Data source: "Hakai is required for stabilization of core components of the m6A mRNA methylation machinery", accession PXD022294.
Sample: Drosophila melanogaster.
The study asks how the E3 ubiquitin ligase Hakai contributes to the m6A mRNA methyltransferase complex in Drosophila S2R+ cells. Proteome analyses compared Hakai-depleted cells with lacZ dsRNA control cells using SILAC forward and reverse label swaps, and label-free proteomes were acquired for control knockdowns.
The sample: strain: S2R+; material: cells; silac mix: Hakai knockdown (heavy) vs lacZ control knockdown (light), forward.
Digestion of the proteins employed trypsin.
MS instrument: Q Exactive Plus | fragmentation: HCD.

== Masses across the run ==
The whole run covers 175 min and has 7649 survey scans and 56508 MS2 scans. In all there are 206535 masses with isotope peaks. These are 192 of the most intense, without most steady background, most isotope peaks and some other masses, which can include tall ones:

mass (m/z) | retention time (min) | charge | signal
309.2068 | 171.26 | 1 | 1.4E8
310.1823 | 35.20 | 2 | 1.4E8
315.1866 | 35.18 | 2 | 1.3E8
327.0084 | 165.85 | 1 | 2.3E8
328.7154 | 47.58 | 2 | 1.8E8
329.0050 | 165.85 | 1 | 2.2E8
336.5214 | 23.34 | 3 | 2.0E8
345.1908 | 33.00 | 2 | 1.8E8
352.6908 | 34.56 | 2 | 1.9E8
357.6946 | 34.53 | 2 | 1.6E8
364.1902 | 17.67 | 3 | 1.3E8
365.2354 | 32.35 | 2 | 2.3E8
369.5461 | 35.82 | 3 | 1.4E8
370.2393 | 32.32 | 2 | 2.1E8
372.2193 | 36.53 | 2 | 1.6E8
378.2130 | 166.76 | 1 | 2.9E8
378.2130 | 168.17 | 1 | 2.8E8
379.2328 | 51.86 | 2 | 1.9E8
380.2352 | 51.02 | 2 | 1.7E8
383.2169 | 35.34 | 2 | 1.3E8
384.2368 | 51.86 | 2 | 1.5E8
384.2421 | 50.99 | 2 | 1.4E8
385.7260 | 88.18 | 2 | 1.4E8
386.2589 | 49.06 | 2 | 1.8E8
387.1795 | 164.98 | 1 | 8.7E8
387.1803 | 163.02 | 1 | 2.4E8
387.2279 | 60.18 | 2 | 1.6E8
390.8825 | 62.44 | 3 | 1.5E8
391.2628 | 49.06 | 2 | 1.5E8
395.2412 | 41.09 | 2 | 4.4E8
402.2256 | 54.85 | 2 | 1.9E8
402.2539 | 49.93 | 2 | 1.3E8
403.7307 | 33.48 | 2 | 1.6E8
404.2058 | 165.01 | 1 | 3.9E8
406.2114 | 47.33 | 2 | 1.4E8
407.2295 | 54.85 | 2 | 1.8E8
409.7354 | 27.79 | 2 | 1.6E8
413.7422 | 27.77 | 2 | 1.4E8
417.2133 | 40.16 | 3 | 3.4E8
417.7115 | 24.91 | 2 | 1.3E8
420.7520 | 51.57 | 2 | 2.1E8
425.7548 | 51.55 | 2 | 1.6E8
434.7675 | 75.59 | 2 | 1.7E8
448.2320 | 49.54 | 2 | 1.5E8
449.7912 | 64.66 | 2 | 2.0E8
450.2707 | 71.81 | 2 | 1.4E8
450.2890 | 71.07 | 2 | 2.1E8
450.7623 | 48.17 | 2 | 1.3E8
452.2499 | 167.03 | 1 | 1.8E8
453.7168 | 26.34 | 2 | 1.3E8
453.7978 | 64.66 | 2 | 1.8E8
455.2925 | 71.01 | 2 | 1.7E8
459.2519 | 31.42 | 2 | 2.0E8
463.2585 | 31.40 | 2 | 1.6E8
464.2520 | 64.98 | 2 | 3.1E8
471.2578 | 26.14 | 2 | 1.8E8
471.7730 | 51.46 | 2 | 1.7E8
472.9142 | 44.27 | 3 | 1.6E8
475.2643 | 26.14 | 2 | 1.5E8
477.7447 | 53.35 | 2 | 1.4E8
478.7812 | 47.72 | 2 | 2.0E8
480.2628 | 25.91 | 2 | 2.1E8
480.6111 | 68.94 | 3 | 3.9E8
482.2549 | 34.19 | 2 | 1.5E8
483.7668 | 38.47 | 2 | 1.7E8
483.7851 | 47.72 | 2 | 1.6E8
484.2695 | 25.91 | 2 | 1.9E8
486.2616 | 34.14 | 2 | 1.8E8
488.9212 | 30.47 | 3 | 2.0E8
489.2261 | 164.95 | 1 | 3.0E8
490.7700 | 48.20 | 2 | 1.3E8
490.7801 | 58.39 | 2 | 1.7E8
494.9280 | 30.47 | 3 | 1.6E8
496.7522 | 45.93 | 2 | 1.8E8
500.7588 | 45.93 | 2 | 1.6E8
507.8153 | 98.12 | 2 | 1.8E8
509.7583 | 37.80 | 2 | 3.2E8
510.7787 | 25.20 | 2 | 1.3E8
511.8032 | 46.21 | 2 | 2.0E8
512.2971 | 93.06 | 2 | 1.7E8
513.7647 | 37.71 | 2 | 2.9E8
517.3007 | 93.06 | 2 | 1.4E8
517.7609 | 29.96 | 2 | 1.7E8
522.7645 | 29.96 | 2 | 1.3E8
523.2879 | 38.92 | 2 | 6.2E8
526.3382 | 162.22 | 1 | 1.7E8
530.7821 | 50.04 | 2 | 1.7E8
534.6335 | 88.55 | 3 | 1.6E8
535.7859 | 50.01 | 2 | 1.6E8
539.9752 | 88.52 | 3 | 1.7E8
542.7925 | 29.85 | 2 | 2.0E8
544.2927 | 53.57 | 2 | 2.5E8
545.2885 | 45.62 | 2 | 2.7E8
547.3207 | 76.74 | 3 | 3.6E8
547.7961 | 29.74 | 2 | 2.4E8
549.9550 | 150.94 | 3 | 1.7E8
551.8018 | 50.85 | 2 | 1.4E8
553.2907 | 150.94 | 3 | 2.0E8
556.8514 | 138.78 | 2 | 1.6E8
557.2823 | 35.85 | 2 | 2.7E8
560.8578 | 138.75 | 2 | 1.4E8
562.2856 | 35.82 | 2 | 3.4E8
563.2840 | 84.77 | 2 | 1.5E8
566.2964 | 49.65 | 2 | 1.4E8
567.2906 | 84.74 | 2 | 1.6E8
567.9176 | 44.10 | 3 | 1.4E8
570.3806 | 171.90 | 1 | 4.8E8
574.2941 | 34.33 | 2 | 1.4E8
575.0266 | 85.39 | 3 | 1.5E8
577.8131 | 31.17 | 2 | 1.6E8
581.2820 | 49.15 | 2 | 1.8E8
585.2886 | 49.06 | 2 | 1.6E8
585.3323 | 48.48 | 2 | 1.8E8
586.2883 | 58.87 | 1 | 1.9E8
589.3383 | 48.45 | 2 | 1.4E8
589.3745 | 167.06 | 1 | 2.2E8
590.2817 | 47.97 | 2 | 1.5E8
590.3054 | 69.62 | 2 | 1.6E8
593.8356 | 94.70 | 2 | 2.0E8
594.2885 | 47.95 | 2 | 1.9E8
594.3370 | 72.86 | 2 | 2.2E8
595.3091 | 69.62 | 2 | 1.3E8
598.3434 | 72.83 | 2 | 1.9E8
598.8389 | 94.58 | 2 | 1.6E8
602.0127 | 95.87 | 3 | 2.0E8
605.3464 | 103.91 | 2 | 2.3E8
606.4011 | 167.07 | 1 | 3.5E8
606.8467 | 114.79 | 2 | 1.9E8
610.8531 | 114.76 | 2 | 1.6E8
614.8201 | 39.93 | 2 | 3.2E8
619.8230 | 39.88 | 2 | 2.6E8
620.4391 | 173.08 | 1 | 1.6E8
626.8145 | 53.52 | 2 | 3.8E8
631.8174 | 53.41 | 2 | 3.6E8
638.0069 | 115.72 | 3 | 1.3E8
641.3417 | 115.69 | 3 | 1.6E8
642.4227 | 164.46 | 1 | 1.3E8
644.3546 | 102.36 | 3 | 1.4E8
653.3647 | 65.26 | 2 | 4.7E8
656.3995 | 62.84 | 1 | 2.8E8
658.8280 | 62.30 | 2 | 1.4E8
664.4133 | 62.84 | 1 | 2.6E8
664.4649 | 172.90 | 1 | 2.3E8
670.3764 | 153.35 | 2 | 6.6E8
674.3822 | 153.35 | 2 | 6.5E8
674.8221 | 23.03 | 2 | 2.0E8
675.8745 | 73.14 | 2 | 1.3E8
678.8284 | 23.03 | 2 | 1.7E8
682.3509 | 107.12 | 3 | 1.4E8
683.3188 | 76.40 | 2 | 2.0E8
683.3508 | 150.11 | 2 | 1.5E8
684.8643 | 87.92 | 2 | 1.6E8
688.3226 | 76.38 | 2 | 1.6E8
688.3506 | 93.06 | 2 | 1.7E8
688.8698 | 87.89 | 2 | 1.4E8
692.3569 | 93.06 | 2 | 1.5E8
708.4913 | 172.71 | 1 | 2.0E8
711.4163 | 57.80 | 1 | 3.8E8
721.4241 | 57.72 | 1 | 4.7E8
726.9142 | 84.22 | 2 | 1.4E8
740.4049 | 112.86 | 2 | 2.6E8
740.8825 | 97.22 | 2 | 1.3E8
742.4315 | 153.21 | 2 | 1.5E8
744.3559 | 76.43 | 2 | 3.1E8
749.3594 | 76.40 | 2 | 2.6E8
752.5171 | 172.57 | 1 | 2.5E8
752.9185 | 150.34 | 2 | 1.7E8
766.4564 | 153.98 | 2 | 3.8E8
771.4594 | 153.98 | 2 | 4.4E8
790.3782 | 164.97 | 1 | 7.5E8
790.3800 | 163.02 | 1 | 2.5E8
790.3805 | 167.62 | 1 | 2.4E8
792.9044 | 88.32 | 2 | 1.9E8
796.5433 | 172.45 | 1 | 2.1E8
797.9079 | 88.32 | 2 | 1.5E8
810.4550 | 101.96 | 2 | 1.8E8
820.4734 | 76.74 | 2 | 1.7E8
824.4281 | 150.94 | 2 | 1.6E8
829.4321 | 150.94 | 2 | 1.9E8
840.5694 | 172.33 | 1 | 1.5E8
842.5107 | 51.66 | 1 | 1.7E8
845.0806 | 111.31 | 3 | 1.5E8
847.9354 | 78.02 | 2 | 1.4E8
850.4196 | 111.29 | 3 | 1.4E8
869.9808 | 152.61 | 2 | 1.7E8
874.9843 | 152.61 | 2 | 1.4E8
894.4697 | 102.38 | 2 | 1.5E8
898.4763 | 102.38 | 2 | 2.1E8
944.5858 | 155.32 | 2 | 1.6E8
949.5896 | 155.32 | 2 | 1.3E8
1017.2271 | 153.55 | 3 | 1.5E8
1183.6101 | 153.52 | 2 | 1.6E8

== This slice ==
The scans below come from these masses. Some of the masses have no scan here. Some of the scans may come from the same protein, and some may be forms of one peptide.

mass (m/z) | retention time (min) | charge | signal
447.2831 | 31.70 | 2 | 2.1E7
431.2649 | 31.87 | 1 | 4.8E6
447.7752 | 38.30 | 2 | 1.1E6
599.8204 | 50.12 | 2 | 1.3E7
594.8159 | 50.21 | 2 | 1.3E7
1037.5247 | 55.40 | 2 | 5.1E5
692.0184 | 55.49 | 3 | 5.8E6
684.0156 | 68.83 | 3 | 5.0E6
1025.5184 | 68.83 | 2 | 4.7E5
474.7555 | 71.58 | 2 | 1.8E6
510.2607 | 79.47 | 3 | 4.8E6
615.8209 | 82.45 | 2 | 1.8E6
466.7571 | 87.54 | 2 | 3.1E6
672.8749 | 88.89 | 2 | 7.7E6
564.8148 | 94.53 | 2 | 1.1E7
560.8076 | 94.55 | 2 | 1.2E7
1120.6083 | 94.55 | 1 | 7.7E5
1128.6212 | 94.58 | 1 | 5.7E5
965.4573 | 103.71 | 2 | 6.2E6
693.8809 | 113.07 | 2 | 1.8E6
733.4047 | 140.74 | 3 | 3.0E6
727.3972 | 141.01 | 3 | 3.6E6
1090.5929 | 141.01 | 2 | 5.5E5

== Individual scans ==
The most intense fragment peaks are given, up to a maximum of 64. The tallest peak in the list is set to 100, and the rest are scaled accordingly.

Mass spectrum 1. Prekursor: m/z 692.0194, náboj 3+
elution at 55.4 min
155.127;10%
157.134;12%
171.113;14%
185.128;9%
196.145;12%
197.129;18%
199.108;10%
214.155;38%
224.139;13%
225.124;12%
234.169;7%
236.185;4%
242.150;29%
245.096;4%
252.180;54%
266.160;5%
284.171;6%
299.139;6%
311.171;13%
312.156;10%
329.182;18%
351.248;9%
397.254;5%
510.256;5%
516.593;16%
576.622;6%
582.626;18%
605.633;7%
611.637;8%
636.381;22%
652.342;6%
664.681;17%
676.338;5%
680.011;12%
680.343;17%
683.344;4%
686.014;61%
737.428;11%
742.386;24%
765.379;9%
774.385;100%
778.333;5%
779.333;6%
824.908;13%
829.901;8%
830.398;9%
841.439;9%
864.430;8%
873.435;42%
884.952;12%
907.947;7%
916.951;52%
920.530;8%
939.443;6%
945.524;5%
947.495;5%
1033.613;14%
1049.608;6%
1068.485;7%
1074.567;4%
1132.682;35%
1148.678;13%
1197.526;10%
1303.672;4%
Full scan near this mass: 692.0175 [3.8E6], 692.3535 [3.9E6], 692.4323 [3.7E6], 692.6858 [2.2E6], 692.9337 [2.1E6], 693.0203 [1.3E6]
Fragment matches:
  155.13 y1 +K[Label:13C(6)15N(2)]
  284.17 y2 +E
  397.25 y3 +L
  636.38 y6 +PAA
  737.43 y7 +T
  945.52 y9 +AH
  1074.57 y10 +E
  1303.67 y12 +TQ
  652.34 y12^2+
  774.39 y14^2+ +PM[Oxidation]
  824.91 y15^2+ +T
  873.44 y16^2+ +P
  582.63 y16^3+
  916.95 y17^2+ +S
  611.64 y17^3+
  242.15 b2 +QL
  329.18 b3 +S
  266.16 y2-H2O
  742.39 y14-CH4SO^2+
  765.38 y14-H2O^2+
  841.44 y16-CH4SO^2+
  864.43 y16-H2O^2+
  884.95 y17-CH4SO^2+
  907.95 y17-H2O^2+
  224.14 b2-H2O
  225.12 b2-NH3
  311.17 b3-H2O
  312.16 b3-NH3
  510.26 b5-NH3
  830.40 b16-H2O^2+
  214.16 a2
  686.01 precursor-H2O^3+
  157.13 int. AL-CO
  171.11 int. PT-CO
  185.13 int. AL
  199.11 int. PT
  245.10 int. PM[Oxidation]
Shortlist: {"QLSPTPM[Oxidation]TQEAHTPAALEK[Label:13C(6)15N(2)]": "99%"}

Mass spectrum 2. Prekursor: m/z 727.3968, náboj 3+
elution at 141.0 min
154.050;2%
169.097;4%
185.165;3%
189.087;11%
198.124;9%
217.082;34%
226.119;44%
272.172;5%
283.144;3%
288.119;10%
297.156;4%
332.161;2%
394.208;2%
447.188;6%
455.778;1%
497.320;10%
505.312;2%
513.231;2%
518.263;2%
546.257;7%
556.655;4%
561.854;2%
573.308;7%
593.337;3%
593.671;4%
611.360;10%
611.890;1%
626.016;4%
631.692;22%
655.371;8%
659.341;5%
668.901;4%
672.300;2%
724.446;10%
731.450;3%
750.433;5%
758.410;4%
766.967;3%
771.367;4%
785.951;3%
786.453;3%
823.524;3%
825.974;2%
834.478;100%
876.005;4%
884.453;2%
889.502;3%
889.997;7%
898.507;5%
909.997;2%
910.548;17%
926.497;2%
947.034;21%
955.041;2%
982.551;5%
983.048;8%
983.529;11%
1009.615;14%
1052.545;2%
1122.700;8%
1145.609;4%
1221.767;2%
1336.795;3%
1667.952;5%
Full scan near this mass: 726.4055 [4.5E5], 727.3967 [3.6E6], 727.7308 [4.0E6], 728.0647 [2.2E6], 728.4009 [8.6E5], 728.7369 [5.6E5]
Fragment matches:
  272.17 y2 +PR
  497.32 y4 +PK
  611.36 y5 +N
  724.45 y6 +L
  910.55 y8 +SV
  455.78 y8^2+
  1009.62 y9 +V
  505.31 y9^2+
  1122.70 y10 +I
  561.85 y10^2+
  1221.77 y11 +V
  1336.80 y12 +D
  668.90 y12^2+
  750.43 y13^2+ +Y
  785.95 y14^2+ +A
  1667.95 y15 +P
  834.48 y15^2+
  898.51 y16^2+ +Q
  947.03 y17^2+ +P
  631.69 y17^3+
  982.55 y18^2+ +A
  655.37 y18^3+
  217.08 b2 +SE
  288.12 b3 +A
  513.23 b5 +PQ
  889.50 y16-H2O^2+
  890.00 y16-NH3^2+
  189.09 a2
  169.10 int. AP
  198.12 int. PQ-CO
  226.12 int. PQ
  297.16 int. APQ
  332.16 int. PAY
  394.21 int. APQP
  447.19 int. PAYD
  546.26 int. PAYDV
  659.34 int. PAYDVI
  672.30 int. PQPAYD
  786.45 y14^2+ M+1
  983.05 y18^2+ M+1
Shortlist: {"SEAPQPAYDVIVSVLNPKPR": "99%"}

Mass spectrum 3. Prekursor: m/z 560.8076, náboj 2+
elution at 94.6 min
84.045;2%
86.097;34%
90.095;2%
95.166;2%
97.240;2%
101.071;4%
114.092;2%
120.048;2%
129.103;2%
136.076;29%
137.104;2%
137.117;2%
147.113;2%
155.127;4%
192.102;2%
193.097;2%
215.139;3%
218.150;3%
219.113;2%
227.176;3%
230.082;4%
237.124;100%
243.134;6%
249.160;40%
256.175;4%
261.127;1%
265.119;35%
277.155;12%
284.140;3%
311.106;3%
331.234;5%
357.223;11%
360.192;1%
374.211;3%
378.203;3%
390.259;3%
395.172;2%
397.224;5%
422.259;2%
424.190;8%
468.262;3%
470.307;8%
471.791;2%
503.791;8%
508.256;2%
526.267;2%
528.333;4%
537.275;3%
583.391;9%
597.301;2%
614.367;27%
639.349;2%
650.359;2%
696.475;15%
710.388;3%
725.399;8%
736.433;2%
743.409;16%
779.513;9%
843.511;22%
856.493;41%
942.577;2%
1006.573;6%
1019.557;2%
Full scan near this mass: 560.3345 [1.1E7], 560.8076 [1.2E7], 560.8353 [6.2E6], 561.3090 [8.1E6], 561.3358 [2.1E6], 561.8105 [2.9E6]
Fragment matches:
  147.11 y1 +K
  218.15 y2 +A
  331.23 y3 +L
  614.37 y5 +PW
  743.41 y6 +E
  856.49 y7 +I
  1019.56 y8 +Y
  265.12 b2 +TY
  378.20 b3 +I
  129.10 y1-H2O
  725.40 y6-H2O
  360.19 b3-H2O
  237.12 a2
  215.14 int. IE-CO
  243.13 int. IE
  249.16 int. YI-CO
  277.16 int. YI
  284.14 int. PW
  397.22 int. PWL
  468.26 int. PWLA
  526.27 int. IEPW
  84.05 imm(E-H2O)
  86.10 imm(L/I)
  136.08 imm(Y)
Shortlist: {"TYIEPWLAK": "99%"}

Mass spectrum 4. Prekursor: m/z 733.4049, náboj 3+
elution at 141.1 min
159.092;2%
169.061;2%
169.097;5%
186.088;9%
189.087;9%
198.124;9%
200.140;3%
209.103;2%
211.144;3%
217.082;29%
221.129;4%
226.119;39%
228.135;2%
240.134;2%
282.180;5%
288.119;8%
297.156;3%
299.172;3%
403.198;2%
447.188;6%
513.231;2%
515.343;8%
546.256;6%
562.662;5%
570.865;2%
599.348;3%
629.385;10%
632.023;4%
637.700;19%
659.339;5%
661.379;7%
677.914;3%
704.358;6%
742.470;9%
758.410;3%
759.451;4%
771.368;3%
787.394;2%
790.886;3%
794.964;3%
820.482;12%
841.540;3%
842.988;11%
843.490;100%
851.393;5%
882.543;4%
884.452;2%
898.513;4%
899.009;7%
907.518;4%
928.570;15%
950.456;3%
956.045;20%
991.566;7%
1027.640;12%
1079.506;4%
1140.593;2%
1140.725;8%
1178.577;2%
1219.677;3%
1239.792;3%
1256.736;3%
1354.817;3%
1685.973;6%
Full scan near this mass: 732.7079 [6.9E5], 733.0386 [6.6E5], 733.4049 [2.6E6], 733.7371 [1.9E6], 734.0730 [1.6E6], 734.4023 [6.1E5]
Against scan 2, this peptide measures about 18.02 Da heavier. Recurring here: that scan's b2, b3 and b5. Moved by the same mass: scan 2's y4 to 515.34, y5 to 629.39, y6 to 742.47, y8 to 928.57, y9 to 1027.64.
Fragment matches:
  282.18 y2 +PR[Label:13C(6)15N(4)]
  515.34 y4 +PK[Label:13C(6)15N(2)]
  629.39 y5 +N
  742.47 y6 +L
  841.54 y7 +V
  928.57 y8 +S
  1027.64 y9 +V
  1140.73 y10 +I
  570.87 y10^2+
  1239.79 y11 +V
  1354.82 y12 +D
  677.91 y12^2+
  759.45 y13^2+ +Y
  794.96 y14^2+ +A
  1685.97 y15 +P
  843.49 y15^2+
  907.52 y16^2+ +Q
  956.05 y17^2+ +P
  637.70 y17^3+
  991.57 y18^2+ +A
  661.38 y18^3+
  217.08 b2 +SE
  288.12 b3 +A
  513.23 b5 +PQ
  898.51 y16-H2O^2+
  899.01 y16-NH3^2+
  189.09 a2
  169.10 int. AP
  198.12 int. PQ-CO
  200.14 int. LN-CO
  226.12 int. PQ
  228.14 int. LN
  297.16 int. APQ
  447.19 int. PAYD
  546.26 int. PAYDV
  659.34 int. PAYDVI
Shortlist: {"SEAPQPAYDVIVSVLNPK[Label:13C(6)15N(2)]PR[Label:13C(6)15N(4)]": "99%"}

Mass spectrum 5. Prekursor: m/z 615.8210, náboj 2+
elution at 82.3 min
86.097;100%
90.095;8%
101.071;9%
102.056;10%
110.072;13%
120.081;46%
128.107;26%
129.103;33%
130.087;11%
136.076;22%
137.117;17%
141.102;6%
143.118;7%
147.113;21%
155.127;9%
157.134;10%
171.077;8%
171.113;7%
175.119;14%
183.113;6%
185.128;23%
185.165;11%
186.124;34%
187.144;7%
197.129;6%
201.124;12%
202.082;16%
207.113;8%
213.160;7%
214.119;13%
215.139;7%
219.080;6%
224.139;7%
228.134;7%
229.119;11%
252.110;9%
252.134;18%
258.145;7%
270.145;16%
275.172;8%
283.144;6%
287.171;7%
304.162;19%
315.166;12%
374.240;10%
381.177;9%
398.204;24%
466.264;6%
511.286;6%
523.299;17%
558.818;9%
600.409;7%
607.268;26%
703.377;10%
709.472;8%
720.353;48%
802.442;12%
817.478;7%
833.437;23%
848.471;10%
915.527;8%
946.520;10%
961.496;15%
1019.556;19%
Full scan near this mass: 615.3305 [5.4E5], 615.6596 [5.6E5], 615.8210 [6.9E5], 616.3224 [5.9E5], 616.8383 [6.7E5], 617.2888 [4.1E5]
Fragment matches:
  175.12 y1 +R
  304.16 y2 +E
  607.27 y5 +STD
  720.35 y6 +L
  833.44 y7 +I
  961.50 y8 +Q
  270.15 b2 +[Acetyl]-IN
  398.20 b3 +Q
  511.29 b4 +I
  252.13 b2-H2O
  381.18 b3-NH3
  128.11 a1
  86.10 imm(L/I)
  101.07 imm(Q)
  102.06 imm(E)
Shortlist: {"[Acetyl]-INQILSTDER": "85%"}

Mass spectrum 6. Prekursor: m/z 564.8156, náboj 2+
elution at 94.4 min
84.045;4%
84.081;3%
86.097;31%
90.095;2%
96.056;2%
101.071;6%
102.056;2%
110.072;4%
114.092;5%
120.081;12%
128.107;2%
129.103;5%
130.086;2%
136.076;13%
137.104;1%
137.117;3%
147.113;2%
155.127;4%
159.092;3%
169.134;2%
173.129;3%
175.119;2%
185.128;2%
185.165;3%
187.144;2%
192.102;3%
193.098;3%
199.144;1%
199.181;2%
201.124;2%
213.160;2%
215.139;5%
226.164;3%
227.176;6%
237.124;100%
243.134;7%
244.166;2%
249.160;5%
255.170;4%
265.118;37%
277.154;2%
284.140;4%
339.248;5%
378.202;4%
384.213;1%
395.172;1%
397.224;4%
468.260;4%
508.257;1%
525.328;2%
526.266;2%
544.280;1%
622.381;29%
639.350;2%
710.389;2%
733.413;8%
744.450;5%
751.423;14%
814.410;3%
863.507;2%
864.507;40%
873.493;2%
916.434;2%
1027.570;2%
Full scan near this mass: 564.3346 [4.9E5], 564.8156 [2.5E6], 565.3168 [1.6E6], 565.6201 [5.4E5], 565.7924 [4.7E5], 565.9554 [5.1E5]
Against scan 3, this peptide measures about 8.02 Da heavier. Shared peaks include scan 3's b2 and b3. Shifted by that mass: that scan's y1 to 155.13, y2 to 226.16, y3 to 339.25, y5 to 622.38, y6 to 751.42.
Fragment matches:
  155.13 y1 +K[Label:13C(6)15N(2)]
  226.16 y2 +A
  339.25 y3 +L
  525.33 y4 +W
  622.38 y5 +P
  751.42 y6 +E
  864.51 y7 +I
  1027.57 y8 +Y
  265.12 b2 +TY
  378.20 b3 +I
  137.12 y1-H2O
  733.41 y6-H2O
  237.12 a2
  185.13 int. LA
  215.14 int. IE-CO
  243.13 int. IE
  249.16 int. YI-CO
  277.15 int. YI
  284.14 int. PW
  397.22 int. PWL
  468.26 int. PWLA
  526.27 int. IEPW
  84.05 imm(E-H2O)
  86.10 imm(L/I)
  102.06 imm(E)
  136.08 imm(Y)
  159.09 imm(W)
Shortlist: {"TYIEPWLAK[Label:13C(6)15N(2)]": "99%"}

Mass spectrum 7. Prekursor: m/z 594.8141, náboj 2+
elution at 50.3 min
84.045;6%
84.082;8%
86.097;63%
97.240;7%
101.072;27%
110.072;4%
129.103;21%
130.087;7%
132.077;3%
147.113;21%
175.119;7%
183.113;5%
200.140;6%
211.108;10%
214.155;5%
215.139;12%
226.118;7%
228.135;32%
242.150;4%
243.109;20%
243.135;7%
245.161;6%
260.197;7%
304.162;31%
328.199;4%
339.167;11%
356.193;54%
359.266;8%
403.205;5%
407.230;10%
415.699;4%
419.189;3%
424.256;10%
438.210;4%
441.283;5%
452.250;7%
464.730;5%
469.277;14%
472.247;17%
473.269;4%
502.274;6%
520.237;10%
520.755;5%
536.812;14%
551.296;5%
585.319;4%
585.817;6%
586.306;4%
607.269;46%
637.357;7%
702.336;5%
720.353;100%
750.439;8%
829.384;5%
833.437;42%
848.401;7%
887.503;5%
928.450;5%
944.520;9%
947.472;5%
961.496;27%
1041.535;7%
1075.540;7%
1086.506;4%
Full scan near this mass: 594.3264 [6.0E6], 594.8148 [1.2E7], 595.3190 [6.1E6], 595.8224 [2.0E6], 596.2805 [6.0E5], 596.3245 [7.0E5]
Against scan 5, the neutral mass is about 42.01 Da lighter. The peaks in common include scan 5's y1, y2, y5, y6, y7 and y8. Shifted by that mass: that scan's b2 to 228.14, b3 to 356.19, b4 to 469.28.
Fragment matches:
  175.12 y1 +R
  304.16 y2 +E
  419.19 y3 +D
  520.24 y4 +T
  607.27 y5 +S
  720.35 y6 +L
  833.44 y7 +I
  961.50 y8 +Q
  1075.54 y9 +N
  228.14 b2 +IN
  356.19 b3 +Q
  469.28 b4 +I
  702.34 y6-H2O
  472.25 y8-H2O^2+
  211.11 b2-NH3
  339.17 b3-NH3
  452.25 b4-NH3
  200.14 a2
  328.20 a3
  441.28 a4
  586.31 precursor-NH3^2+
  214.16 int. QI-CO
  242.15 int. QI
  243.11 int. NQ
  84.05 imm(E-H2O)
  86.10 imm(L/I)
  101.07 imm(Q)
Shortlist: {"INQILSTDER": "99%"}

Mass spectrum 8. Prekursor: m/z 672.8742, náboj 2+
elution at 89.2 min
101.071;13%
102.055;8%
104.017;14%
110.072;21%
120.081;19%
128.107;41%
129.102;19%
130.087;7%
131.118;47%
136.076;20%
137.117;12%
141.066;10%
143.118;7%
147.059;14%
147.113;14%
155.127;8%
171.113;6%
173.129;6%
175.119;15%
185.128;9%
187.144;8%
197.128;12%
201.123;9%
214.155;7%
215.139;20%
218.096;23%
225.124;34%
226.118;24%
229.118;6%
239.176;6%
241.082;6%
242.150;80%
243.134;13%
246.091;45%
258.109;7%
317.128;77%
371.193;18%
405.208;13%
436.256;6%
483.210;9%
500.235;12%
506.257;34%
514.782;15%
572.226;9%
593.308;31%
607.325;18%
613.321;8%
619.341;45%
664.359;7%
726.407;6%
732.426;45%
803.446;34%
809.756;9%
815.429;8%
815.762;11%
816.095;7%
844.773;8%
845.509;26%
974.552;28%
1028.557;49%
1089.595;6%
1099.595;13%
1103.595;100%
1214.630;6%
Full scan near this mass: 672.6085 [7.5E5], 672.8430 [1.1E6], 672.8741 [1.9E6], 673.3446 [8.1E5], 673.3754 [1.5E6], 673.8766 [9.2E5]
Fragment matches:
  175.12 y1 +R
  405.21 y3 +TE
  506.26 y4 +T
  619.34 y5 +L
  732.43 y6 +L
  845.51 y7 +L
  974.55 y8 +E
  1103.60 y9 +E
  242.15 b2 +LQ
  371.19 b3 +E
  500.24 b4 +E
  613.32 b5 +L
  726.41 b6 +L
  1214.63 y10-NH3
  607.33 y10-H2O^2+
  225.12 b2-NH3
  483.21 b4-NH3
  214.16 a2
  664.36 precursor-NH3^2+
  187.14 int. LT-CO
  197.13 int. LT-H2O
  215.14 int. LT
  243.13 int. EL
  258.11 int. QE
  101.07 imm(Q)
  102.06 imm(E)
Shortlist: {"LQEELLLTTER": "99%"}

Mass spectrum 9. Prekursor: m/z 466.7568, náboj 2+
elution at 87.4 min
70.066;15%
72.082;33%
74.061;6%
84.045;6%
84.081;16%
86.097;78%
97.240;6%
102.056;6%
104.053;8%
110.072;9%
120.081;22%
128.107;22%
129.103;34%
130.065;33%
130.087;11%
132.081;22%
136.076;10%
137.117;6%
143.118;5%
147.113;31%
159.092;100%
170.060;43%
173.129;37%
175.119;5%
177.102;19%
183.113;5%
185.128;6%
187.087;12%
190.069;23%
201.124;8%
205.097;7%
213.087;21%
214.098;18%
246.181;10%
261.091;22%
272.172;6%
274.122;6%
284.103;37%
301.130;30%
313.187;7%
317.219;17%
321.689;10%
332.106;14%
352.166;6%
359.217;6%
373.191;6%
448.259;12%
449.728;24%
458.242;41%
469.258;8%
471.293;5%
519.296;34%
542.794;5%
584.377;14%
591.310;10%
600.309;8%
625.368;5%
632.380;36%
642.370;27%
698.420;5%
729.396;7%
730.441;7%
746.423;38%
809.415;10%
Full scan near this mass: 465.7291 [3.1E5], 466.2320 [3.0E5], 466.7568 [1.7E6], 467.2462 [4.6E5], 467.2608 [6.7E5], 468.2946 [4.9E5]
Fragment matches:
  147.11 y1 +K
  246.18 y2 +V
  317.22 y3 +A
  448.26 y4 +M
  519.30 y5 +A
  632.38 y6 +I
  746.42 y7 +N
  301.13 b2 +WN
  129.10 y1-H2O
  130.09 y1-NH3
  729.40 y7-NH3
  284.10 b2-NH3
  458.24 precursor-NH3^2+
  185.13 int. IA
  274.12 int. AMA
  373.19 int. AMAV
  72.08 imm(V)
  84.08 imm(K-NH3)
  86.10 imm(L/I)
  104.05 imm(M)
  159.09 imm(W)
Shortlist: {"WNIAMAVK": "99%"}

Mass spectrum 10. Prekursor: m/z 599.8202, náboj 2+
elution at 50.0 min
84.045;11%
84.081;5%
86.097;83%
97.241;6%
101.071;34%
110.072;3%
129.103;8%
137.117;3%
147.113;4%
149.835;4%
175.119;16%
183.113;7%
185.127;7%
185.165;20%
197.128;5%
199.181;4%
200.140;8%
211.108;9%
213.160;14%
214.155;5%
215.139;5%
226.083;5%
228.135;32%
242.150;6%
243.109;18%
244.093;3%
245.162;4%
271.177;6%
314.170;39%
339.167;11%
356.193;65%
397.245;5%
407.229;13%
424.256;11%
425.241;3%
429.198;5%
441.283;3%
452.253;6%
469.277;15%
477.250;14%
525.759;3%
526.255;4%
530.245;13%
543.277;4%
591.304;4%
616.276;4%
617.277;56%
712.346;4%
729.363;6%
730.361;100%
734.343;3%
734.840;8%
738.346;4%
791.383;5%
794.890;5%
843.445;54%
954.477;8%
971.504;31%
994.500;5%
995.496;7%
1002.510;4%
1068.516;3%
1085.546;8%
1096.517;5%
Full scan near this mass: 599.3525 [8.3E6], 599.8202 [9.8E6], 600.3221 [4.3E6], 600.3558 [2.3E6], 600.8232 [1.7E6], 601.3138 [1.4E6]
Compared with scan 7, the neutral mass is about 10.01 Da heavier. Recurring here: scan 7's b2, b3 and b4. Shifted by that mass: that scan's y1 to 185.13, y2 to 314.17, y3 to 429.20, y4 to 530.25, y5 to 617.28.
Fragment matches:
  185.13 y1 +R[Label:13C(6)15N(4)]
  314.17 y2 +E
  429.20 y3 +D
  530.25 y4 +T
  617.28 y5 +S
  730.36 y6 +L
  843.45 y7 +I
  971.50 y8 +Q
  1085.55 y9 +N
  543.28 y9^2+
  228.14 b2 +IN
  356.19 b3 +Q
  469.28 b4 +I
  712.35 y6-H2O
  954.48 y8-NH3
  477.25 y8-H2O^2+
  1068.52 y9-NH3
  211.11 b2-NH3
  339.17 b3-NH3
  452.25 b4-NH3
  200.14 a2
  441.28 a4
  591.30 precursor-NH3^2+
  214.16 int. QI-CO
  242.15 int. QI
  243.11 int. NQ
  84.05 imm(E-H2O)
  86.10 imm(L/I)
  101.07 imm(Q)
Shortlist: {"INQILSTDER[Label:13C(6)15N(4)]": "99%"}

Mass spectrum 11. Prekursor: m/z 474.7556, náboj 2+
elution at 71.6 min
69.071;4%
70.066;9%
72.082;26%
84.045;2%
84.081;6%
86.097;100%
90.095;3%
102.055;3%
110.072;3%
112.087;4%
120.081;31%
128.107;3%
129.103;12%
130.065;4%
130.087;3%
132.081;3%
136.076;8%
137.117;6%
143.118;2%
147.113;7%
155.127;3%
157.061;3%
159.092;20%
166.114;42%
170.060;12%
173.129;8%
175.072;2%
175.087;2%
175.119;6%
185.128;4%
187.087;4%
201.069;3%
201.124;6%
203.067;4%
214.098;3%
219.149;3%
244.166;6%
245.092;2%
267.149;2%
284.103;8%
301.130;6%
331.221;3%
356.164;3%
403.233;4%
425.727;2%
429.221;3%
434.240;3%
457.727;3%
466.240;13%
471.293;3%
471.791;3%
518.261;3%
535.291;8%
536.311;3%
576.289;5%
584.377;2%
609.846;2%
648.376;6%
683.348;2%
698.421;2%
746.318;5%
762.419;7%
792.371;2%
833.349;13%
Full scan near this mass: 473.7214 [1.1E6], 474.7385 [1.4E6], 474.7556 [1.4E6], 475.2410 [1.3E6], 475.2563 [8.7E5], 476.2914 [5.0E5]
Against scan 9, the neutral mass is about 16.00 Da heavier. Shared peaks include scan 9's b2 and y1. Moved by the same mass: that scan's y5 to 535.29, y6 to 648.38, y7 to 762.42.
Fragment matches:
  147.11 y1 +K
  535.29 y5
  648.38 y6 +I
  762.42 y7 +N
  301.13 b2 +WN
  129.10 y1-H2O
  130.09 y1-NH3
  471.29 y5-CH4SO
  518.26 y5-NH3
  584.38 y6-CH4SO
  698.42 y7-CH4SO
  284.10 b2-NH3
  466.24 precursor-NH3^2+
  185.13 int. IA
  72.08 imm(V)
  84.08 imm(K-NH3)
  86.10 imm(L/I)
  159.09 imm(W)
Shortlist: {"WNIAM[Oxidation]AVK": "99%"}

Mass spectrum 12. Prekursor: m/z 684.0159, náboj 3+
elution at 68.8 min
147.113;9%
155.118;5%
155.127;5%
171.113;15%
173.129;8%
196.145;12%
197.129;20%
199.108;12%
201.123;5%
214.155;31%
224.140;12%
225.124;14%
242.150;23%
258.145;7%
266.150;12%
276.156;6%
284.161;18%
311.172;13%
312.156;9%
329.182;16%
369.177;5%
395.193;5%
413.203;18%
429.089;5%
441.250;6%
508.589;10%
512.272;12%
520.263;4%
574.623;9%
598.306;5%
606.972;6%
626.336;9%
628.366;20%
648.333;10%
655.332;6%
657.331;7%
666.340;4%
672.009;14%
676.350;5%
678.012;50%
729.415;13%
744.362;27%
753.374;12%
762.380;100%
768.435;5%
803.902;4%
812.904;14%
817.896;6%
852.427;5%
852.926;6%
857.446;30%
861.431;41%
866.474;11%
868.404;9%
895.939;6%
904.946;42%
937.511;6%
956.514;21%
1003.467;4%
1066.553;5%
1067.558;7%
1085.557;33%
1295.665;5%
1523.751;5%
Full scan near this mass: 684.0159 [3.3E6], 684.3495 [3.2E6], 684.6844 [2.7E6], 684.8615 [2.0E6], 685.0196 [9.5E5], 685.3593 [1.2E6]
Compared with scan 1, this peptide measures about 24.01 Da lighter. Recurring here: scan 1's b2 and b3. Moved by the same mass, divided by the ion's charge: that scan's y14^2+ to 762.38, y15^2+ to 812.90, y16^2+ to 861.43, y16^3+ to 574.62, y17^2+ to 904.95.
Fragment matches:
  147.11 y1 +K
  276.16 y2 +E
  628.37 y6
  729.42 y7 +T
  866.47 y8 +H
  937.51 y9 +A
  1066.55 y10 +E
  1295.67 y12 +TQ
  648.33 y12^2+
  1523.75 y14 +PM
  762.38 y14^2+
  812.90 y15^2+ +T
  861.43 y16^2+ +P
  574.62 y16^3+
  904.95 y17^2+ +S
  242.15 b2 +QL
  329.18 b3 +S
  258.15 y2-H2O
  753.37 y14-H2O^2+
  803.90 y15-H2O^2+
  852.43 y16-H2O^2+
  895.94 y17-H2O^2+
  224.14 b2-H2O
  225.12 b2-NH3
  311.17 b3-H2O
  312.16 b3-NH3
  214.16 a2
  678.01 precursor-H2O^3+
  171.11 int. PT-CO
  173.13 int. LS-CO
  199.11 int. PT
  201.12 int. LS
  852.93 y16-H2O^2+ M+1
Shortlist: {"QLSPTPMTQEAHTPAALEK": "99%"}

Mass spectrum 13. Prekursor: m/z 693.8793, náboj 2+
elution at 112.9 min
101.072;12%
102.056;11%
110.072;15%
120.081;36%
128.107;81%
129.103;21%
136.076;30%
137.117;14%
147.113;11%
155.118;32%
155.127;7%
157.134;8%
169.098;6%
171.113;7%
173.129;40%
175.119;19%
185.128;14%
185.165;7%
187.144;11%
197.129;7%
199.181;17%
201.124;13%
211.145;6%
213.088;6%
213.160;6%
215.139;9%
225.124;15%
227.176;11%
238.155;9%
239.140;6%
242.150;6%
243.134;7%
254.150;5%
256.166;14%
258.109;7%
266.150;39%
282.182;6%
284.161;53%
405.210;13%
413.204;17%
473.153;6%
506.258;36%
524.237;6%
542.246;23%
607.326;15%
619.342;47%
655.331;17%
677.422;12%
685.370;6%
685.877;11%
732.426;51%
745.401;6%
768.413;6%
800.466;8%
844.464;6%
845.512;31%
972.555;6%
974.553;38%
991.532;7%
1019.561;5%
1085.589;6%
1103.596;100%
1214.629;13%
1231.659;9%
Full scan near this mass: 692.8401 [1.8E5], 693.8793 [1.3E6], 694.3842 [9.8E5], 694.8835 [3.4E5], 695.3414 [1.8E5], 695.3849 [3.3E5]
Relative to scan 8, this peptide measures about 42.01 Da heavier. Shared peaks include that scan's y1, y3, y4, y5, y6, y7, y8 and y9. Shifted by that mass: scan 8's b2 to 284.16, b3 to 413.20, b4 to 542.25, b5 to 655.33, b6 to 768.41.
Fragment matches:
  175.12 y1 +R
  405.21 y3 +TE
  506.26 y4 +T
  619.34 y5 +L
  732.43 y6 +L
  845.51 y7 +L
  974.55 y8 +E
  1103.60 y9 +E
  1231.66 y10 +Q
  284.16 b2 +[Acetyl]-LQ
  413.20 b3 +E
  542.25 b4 +E
  655.33 b5 +L
  768.41 b6 +L
  1085.59 y9-H2O
  1214.63 y10-NH3
  607.33 y10-H2O^2+
  266.15 b2-H2O
  524.24 b4-H2O
  128.11 a1
  256.17 a2
  685.37 precursor-NH3^2+
  187.14 int. LT-CO
  197.13 int. LT-H2O
  199.18 int. LL-CO
  215.14 int. LT
  225.12 int. EL-H2O
  227.18 int. LL
  243.13 int. EL
  258.11 int. QE
  101.07 imm(Q)
  102.06 imm(E)
Shortlist: {"[Acetyl]-LQEELLLTTER": "85%"}

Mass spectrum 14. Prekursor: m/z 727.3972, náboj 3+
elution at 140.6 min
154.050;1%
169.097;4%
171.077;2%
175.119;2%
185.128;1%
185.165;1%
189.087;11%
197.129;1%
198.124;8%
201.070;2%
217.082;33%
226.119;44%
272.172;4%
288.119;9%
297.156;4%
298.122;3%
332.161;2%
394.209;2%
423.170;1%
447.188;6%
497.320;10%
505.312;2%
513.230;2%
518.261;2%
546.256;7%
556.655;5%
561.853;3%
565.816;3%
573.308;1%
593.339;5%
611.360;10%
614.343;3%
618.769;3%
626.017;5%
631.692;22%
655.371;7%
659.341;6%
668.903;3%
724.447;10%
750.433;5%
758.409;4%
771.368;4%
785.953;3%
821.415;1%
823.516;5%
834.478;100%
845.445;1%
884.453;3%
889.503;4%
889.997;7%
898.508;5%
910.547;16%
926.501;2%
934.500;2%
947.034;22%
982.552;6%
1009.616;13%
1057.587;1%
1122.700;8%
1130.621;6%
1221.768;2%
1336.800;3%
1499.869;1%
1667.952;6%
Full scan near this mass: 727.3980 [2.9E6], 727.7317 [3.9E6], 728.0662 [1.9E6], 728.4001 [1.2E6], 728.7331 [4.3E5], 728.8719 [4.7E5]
The same precursor as scan 2 and at about the same time. The peaks in common include that scan's y14^2+, y15, y15^2+, y16^2+, y17^2+, y17^3+, y18^2+ and y18^3+.
Fragment matches:
  175.12 y1 +R
  272.17 y2 +P
  497.32 y4 +PK
  611.36 y5 +N
  724.45 y6 +L
  823.52 y7 +V
  910.55 y8 +S
  1009.62 y9 +V
  505.31 y9^2+
  1122.70 y10 +I
  561.85 y10^2+
  1221.77 y11 +V
  1336.80 y12 +D
  668.90 y12^2+
  1499.87 y13 +Y
  750.43 y13^2+
  785.95 y14^2+ +A
  1667.95 y15 +P
  834.48 y15^2+
  898.51 y16^2+ +Q
  947.03 y17^2+ +P
  631.69 y17^3+
  982.55 y18^2+ +A
  655.37 y18^3+
  217.08 b2 +SE
  288.12 b3 +A
  513.23 b5 +PQ
  889.50 y16-H2O^2+
  890.00 y16-NH3^2+
  189.09 a2
  169.10 int. AP
  198.12 int. PQ-CO
  226.12 int. PQ
  297.16 int. APQ
  332.16 int. PAY
  394.21 int. APQP
  447.19 int. PAYD
  546.26 int. PAYDV
  659.34 int. PAYDVI
Shortlist: {"SEAPQPAYDVIVSVLNPKPR": "99%"}

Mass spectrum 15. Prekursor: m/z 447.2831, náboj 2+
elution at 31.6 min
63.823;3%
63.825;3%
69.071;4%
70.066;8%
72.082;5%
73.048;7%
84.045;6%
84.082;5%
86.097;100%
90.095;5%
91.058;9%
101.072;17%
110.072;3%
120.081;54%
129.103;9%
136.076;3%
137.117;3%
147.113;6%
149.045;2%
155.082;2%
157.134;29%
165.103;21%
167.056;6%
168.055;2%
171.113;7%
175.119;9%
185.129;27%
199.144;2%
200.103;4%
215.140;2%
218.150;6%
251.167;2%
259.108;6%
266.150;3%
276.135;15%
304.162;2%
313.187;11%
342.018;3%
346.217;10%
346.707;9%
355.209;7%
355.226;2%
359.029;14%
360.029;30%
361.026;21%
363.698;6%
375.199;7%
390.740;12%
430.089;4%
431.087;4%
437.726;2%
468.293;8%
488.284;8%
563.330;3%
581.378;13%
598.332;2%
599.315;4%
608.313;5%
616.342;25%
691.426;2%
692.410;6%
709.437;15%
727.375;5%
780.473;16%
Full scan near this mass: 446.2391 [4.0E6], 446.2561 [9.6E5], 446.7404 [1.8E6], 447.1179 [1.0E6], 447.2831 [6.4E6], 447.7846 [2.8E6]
Fragment matches:
  147.11 y1 +K
  218.15 y2 +A
  355.21 y3 +H
  468.29 y4 +L
  581.38 y5 +L
  709.44 y6 +Q
  355.23 y6^2+
  780.47 y7 +A
  390.74 y7^2+
  185.13 b2 +IA
  313.19 b3 +Q
  129.10 y1-H2O
  692.41 y6-NH3
  346.71 y6-NH3^2+
  157.13 a2
  200.10 int. AQ
  84.05 imm(Q-NH3)
  84.08 imm(K-NH3)
  86.10 imm(L/I)
  101.07 imm(Q)
  110.07 imm(H)
Shortlist: {"IAQLLHAK": "99%"}

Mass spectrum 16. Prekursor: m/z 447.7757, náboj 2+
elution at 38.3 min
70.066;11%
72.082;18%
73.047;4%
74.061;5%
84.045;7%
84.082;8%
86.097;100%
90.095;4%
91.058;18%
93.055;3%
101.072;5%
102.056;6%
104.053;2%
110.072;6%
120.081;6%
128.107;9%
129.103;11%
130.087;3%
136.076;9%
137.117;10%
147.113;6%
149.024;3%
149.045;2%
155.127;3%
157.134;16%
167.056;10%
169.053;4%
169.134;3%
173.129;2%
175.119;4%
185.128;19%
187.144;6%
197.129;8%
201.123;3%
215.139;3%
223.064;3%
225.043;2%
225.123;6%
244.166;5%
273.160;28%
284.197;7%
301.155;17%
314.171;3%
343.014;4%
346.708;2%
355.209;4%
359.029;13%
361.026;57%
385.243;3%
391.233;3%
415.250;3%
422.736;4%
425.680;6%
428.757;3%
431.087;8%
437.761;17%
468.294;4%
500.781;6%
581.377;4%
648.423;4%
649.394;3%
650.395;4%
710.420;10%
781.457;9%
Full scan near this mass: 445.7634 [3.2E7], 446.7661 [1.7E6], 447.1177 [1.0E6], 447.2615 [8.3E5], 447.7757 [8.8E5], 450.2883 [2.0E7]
Against scan 15, this peptide measures about 0.99 Da heavier. The peaks in common include that scan's b2, y1, y3, y4 and y5. Moved by the same mass, divided by the ion's charge: that scan's b3 to 314.17, y6 to 710.42, y7 to 781.46, y7^2+ to 391.23.
Fragment matches:
  147.11 y1 +K
  355.21 y3 +HA
  468.29 y4 +L
  581.38 y5 +L
  710.42 y6 +Q[Deamidated]
  781.46 y7 +A
  391.23 y7^2+
  185.13 b2 +IA
  314.17 b3 +Q[Deamidated]
  129.10 y1-H2O
  130.09 y1-NH3
  201.12 y2-NH3
  157.13 a2
  84.08 imm(K-NH3)
  86.10 imm(L/I)
  110.07 imm(H)
Shortlist: {"IAQ[Deamidated]LLHAK": "90%"}

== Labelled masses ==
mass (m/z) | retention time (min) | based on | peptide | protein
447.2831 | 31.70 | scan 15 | IAQLLHAK | FI06802p (B8A3W8)
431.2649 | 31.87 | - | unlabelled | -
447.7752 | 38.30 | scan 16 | IAQ[Deamidated]LLHAK | FI06802p (B8A3W8)
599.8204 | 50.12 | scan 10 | INQILSTDER[Label:13C(6)15N(4)] | FI06802p (B8A3W8)
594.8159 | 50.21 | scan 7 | INQILSTDER | FI06802p (B8A3W8)
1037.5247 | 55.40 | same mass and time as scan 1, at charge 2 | QLSPTPM[Oxidation]TQEAHTPAALEK[Label:13C(6)15N(2)] | FI06802p (B8A3W8)
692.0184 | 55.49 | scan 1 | QLSPTPM[Oxidation]TQEAHTPAALEK[Label:13C(6)15N(2)] | FI06802p (B8A3W8)
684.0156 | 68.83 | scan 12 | QLSPTPMTQEAHTPAALEK | FI06802p (B8A3W8)
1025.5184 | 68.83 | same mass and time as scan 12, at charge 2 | QLSPTPMTQEAHTPAALEK | FI06802p (B8A3W8)
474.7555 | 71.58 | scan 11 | WNIAM[Oxidation]AVK | FI06802p (B8A3W8)
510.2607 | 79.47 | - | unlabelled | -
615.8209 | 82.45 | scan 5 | [Acetyl]-INQILSTDER | FI06802p (B8A3W8)
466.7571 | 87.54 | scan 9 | WNIAMAVK | FI06802p (B8A3W8)
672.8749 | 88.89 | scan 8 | LQEELLLTTER | FI06802p (B8A3W8)
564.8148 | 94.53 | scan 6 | TYIEPWLAK[Label:13C(6)15N(2)] | FI06802p (B8A3W8)
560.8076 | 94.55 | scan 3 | TYIEPWLAK | FI06802p (B8A3W8)
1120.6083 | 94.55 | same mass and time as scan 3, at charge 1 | TYIEPWLAK | FI06802p (B8A3W8)
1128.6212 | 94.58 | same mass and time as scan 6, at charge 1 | TYIEPWLAK[Label:13C(6)15N(2)] | FI06802p (B8A3W8)
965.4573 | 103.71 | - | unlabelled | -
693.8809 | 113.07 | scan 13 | [Acetyl]-LQEELLLTTER | FI06802p (B8A3W8)
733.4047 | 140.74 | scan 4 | SEAPQPAYDVIVSVLNPK[Label:13C(6)15N(2)]PR[Label:13C(6)15N(4)] | FI06802p (B8A3W8)
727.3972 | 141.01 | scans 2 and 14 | SEAPQPAYDVIVSVLNPKPR | FI06802p (B8A3W8)
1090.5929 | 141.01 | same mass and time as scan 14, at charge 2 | SEAPQPAYDVIVSVLNPKPR | FI06802p (B8A3W8)

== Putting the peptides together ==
- Scans 1, 2, 3, 4, 5, 6, 7, 8, 9, 10, 11, 12, 13, 14, 15 and 16: 7 peptides of FI06802p (CG31120-RB, B8A3W8). These scans cover residues 127-145, 166-176, 189-196, 203-212, 217-236 and 242-258 of its 559 residues.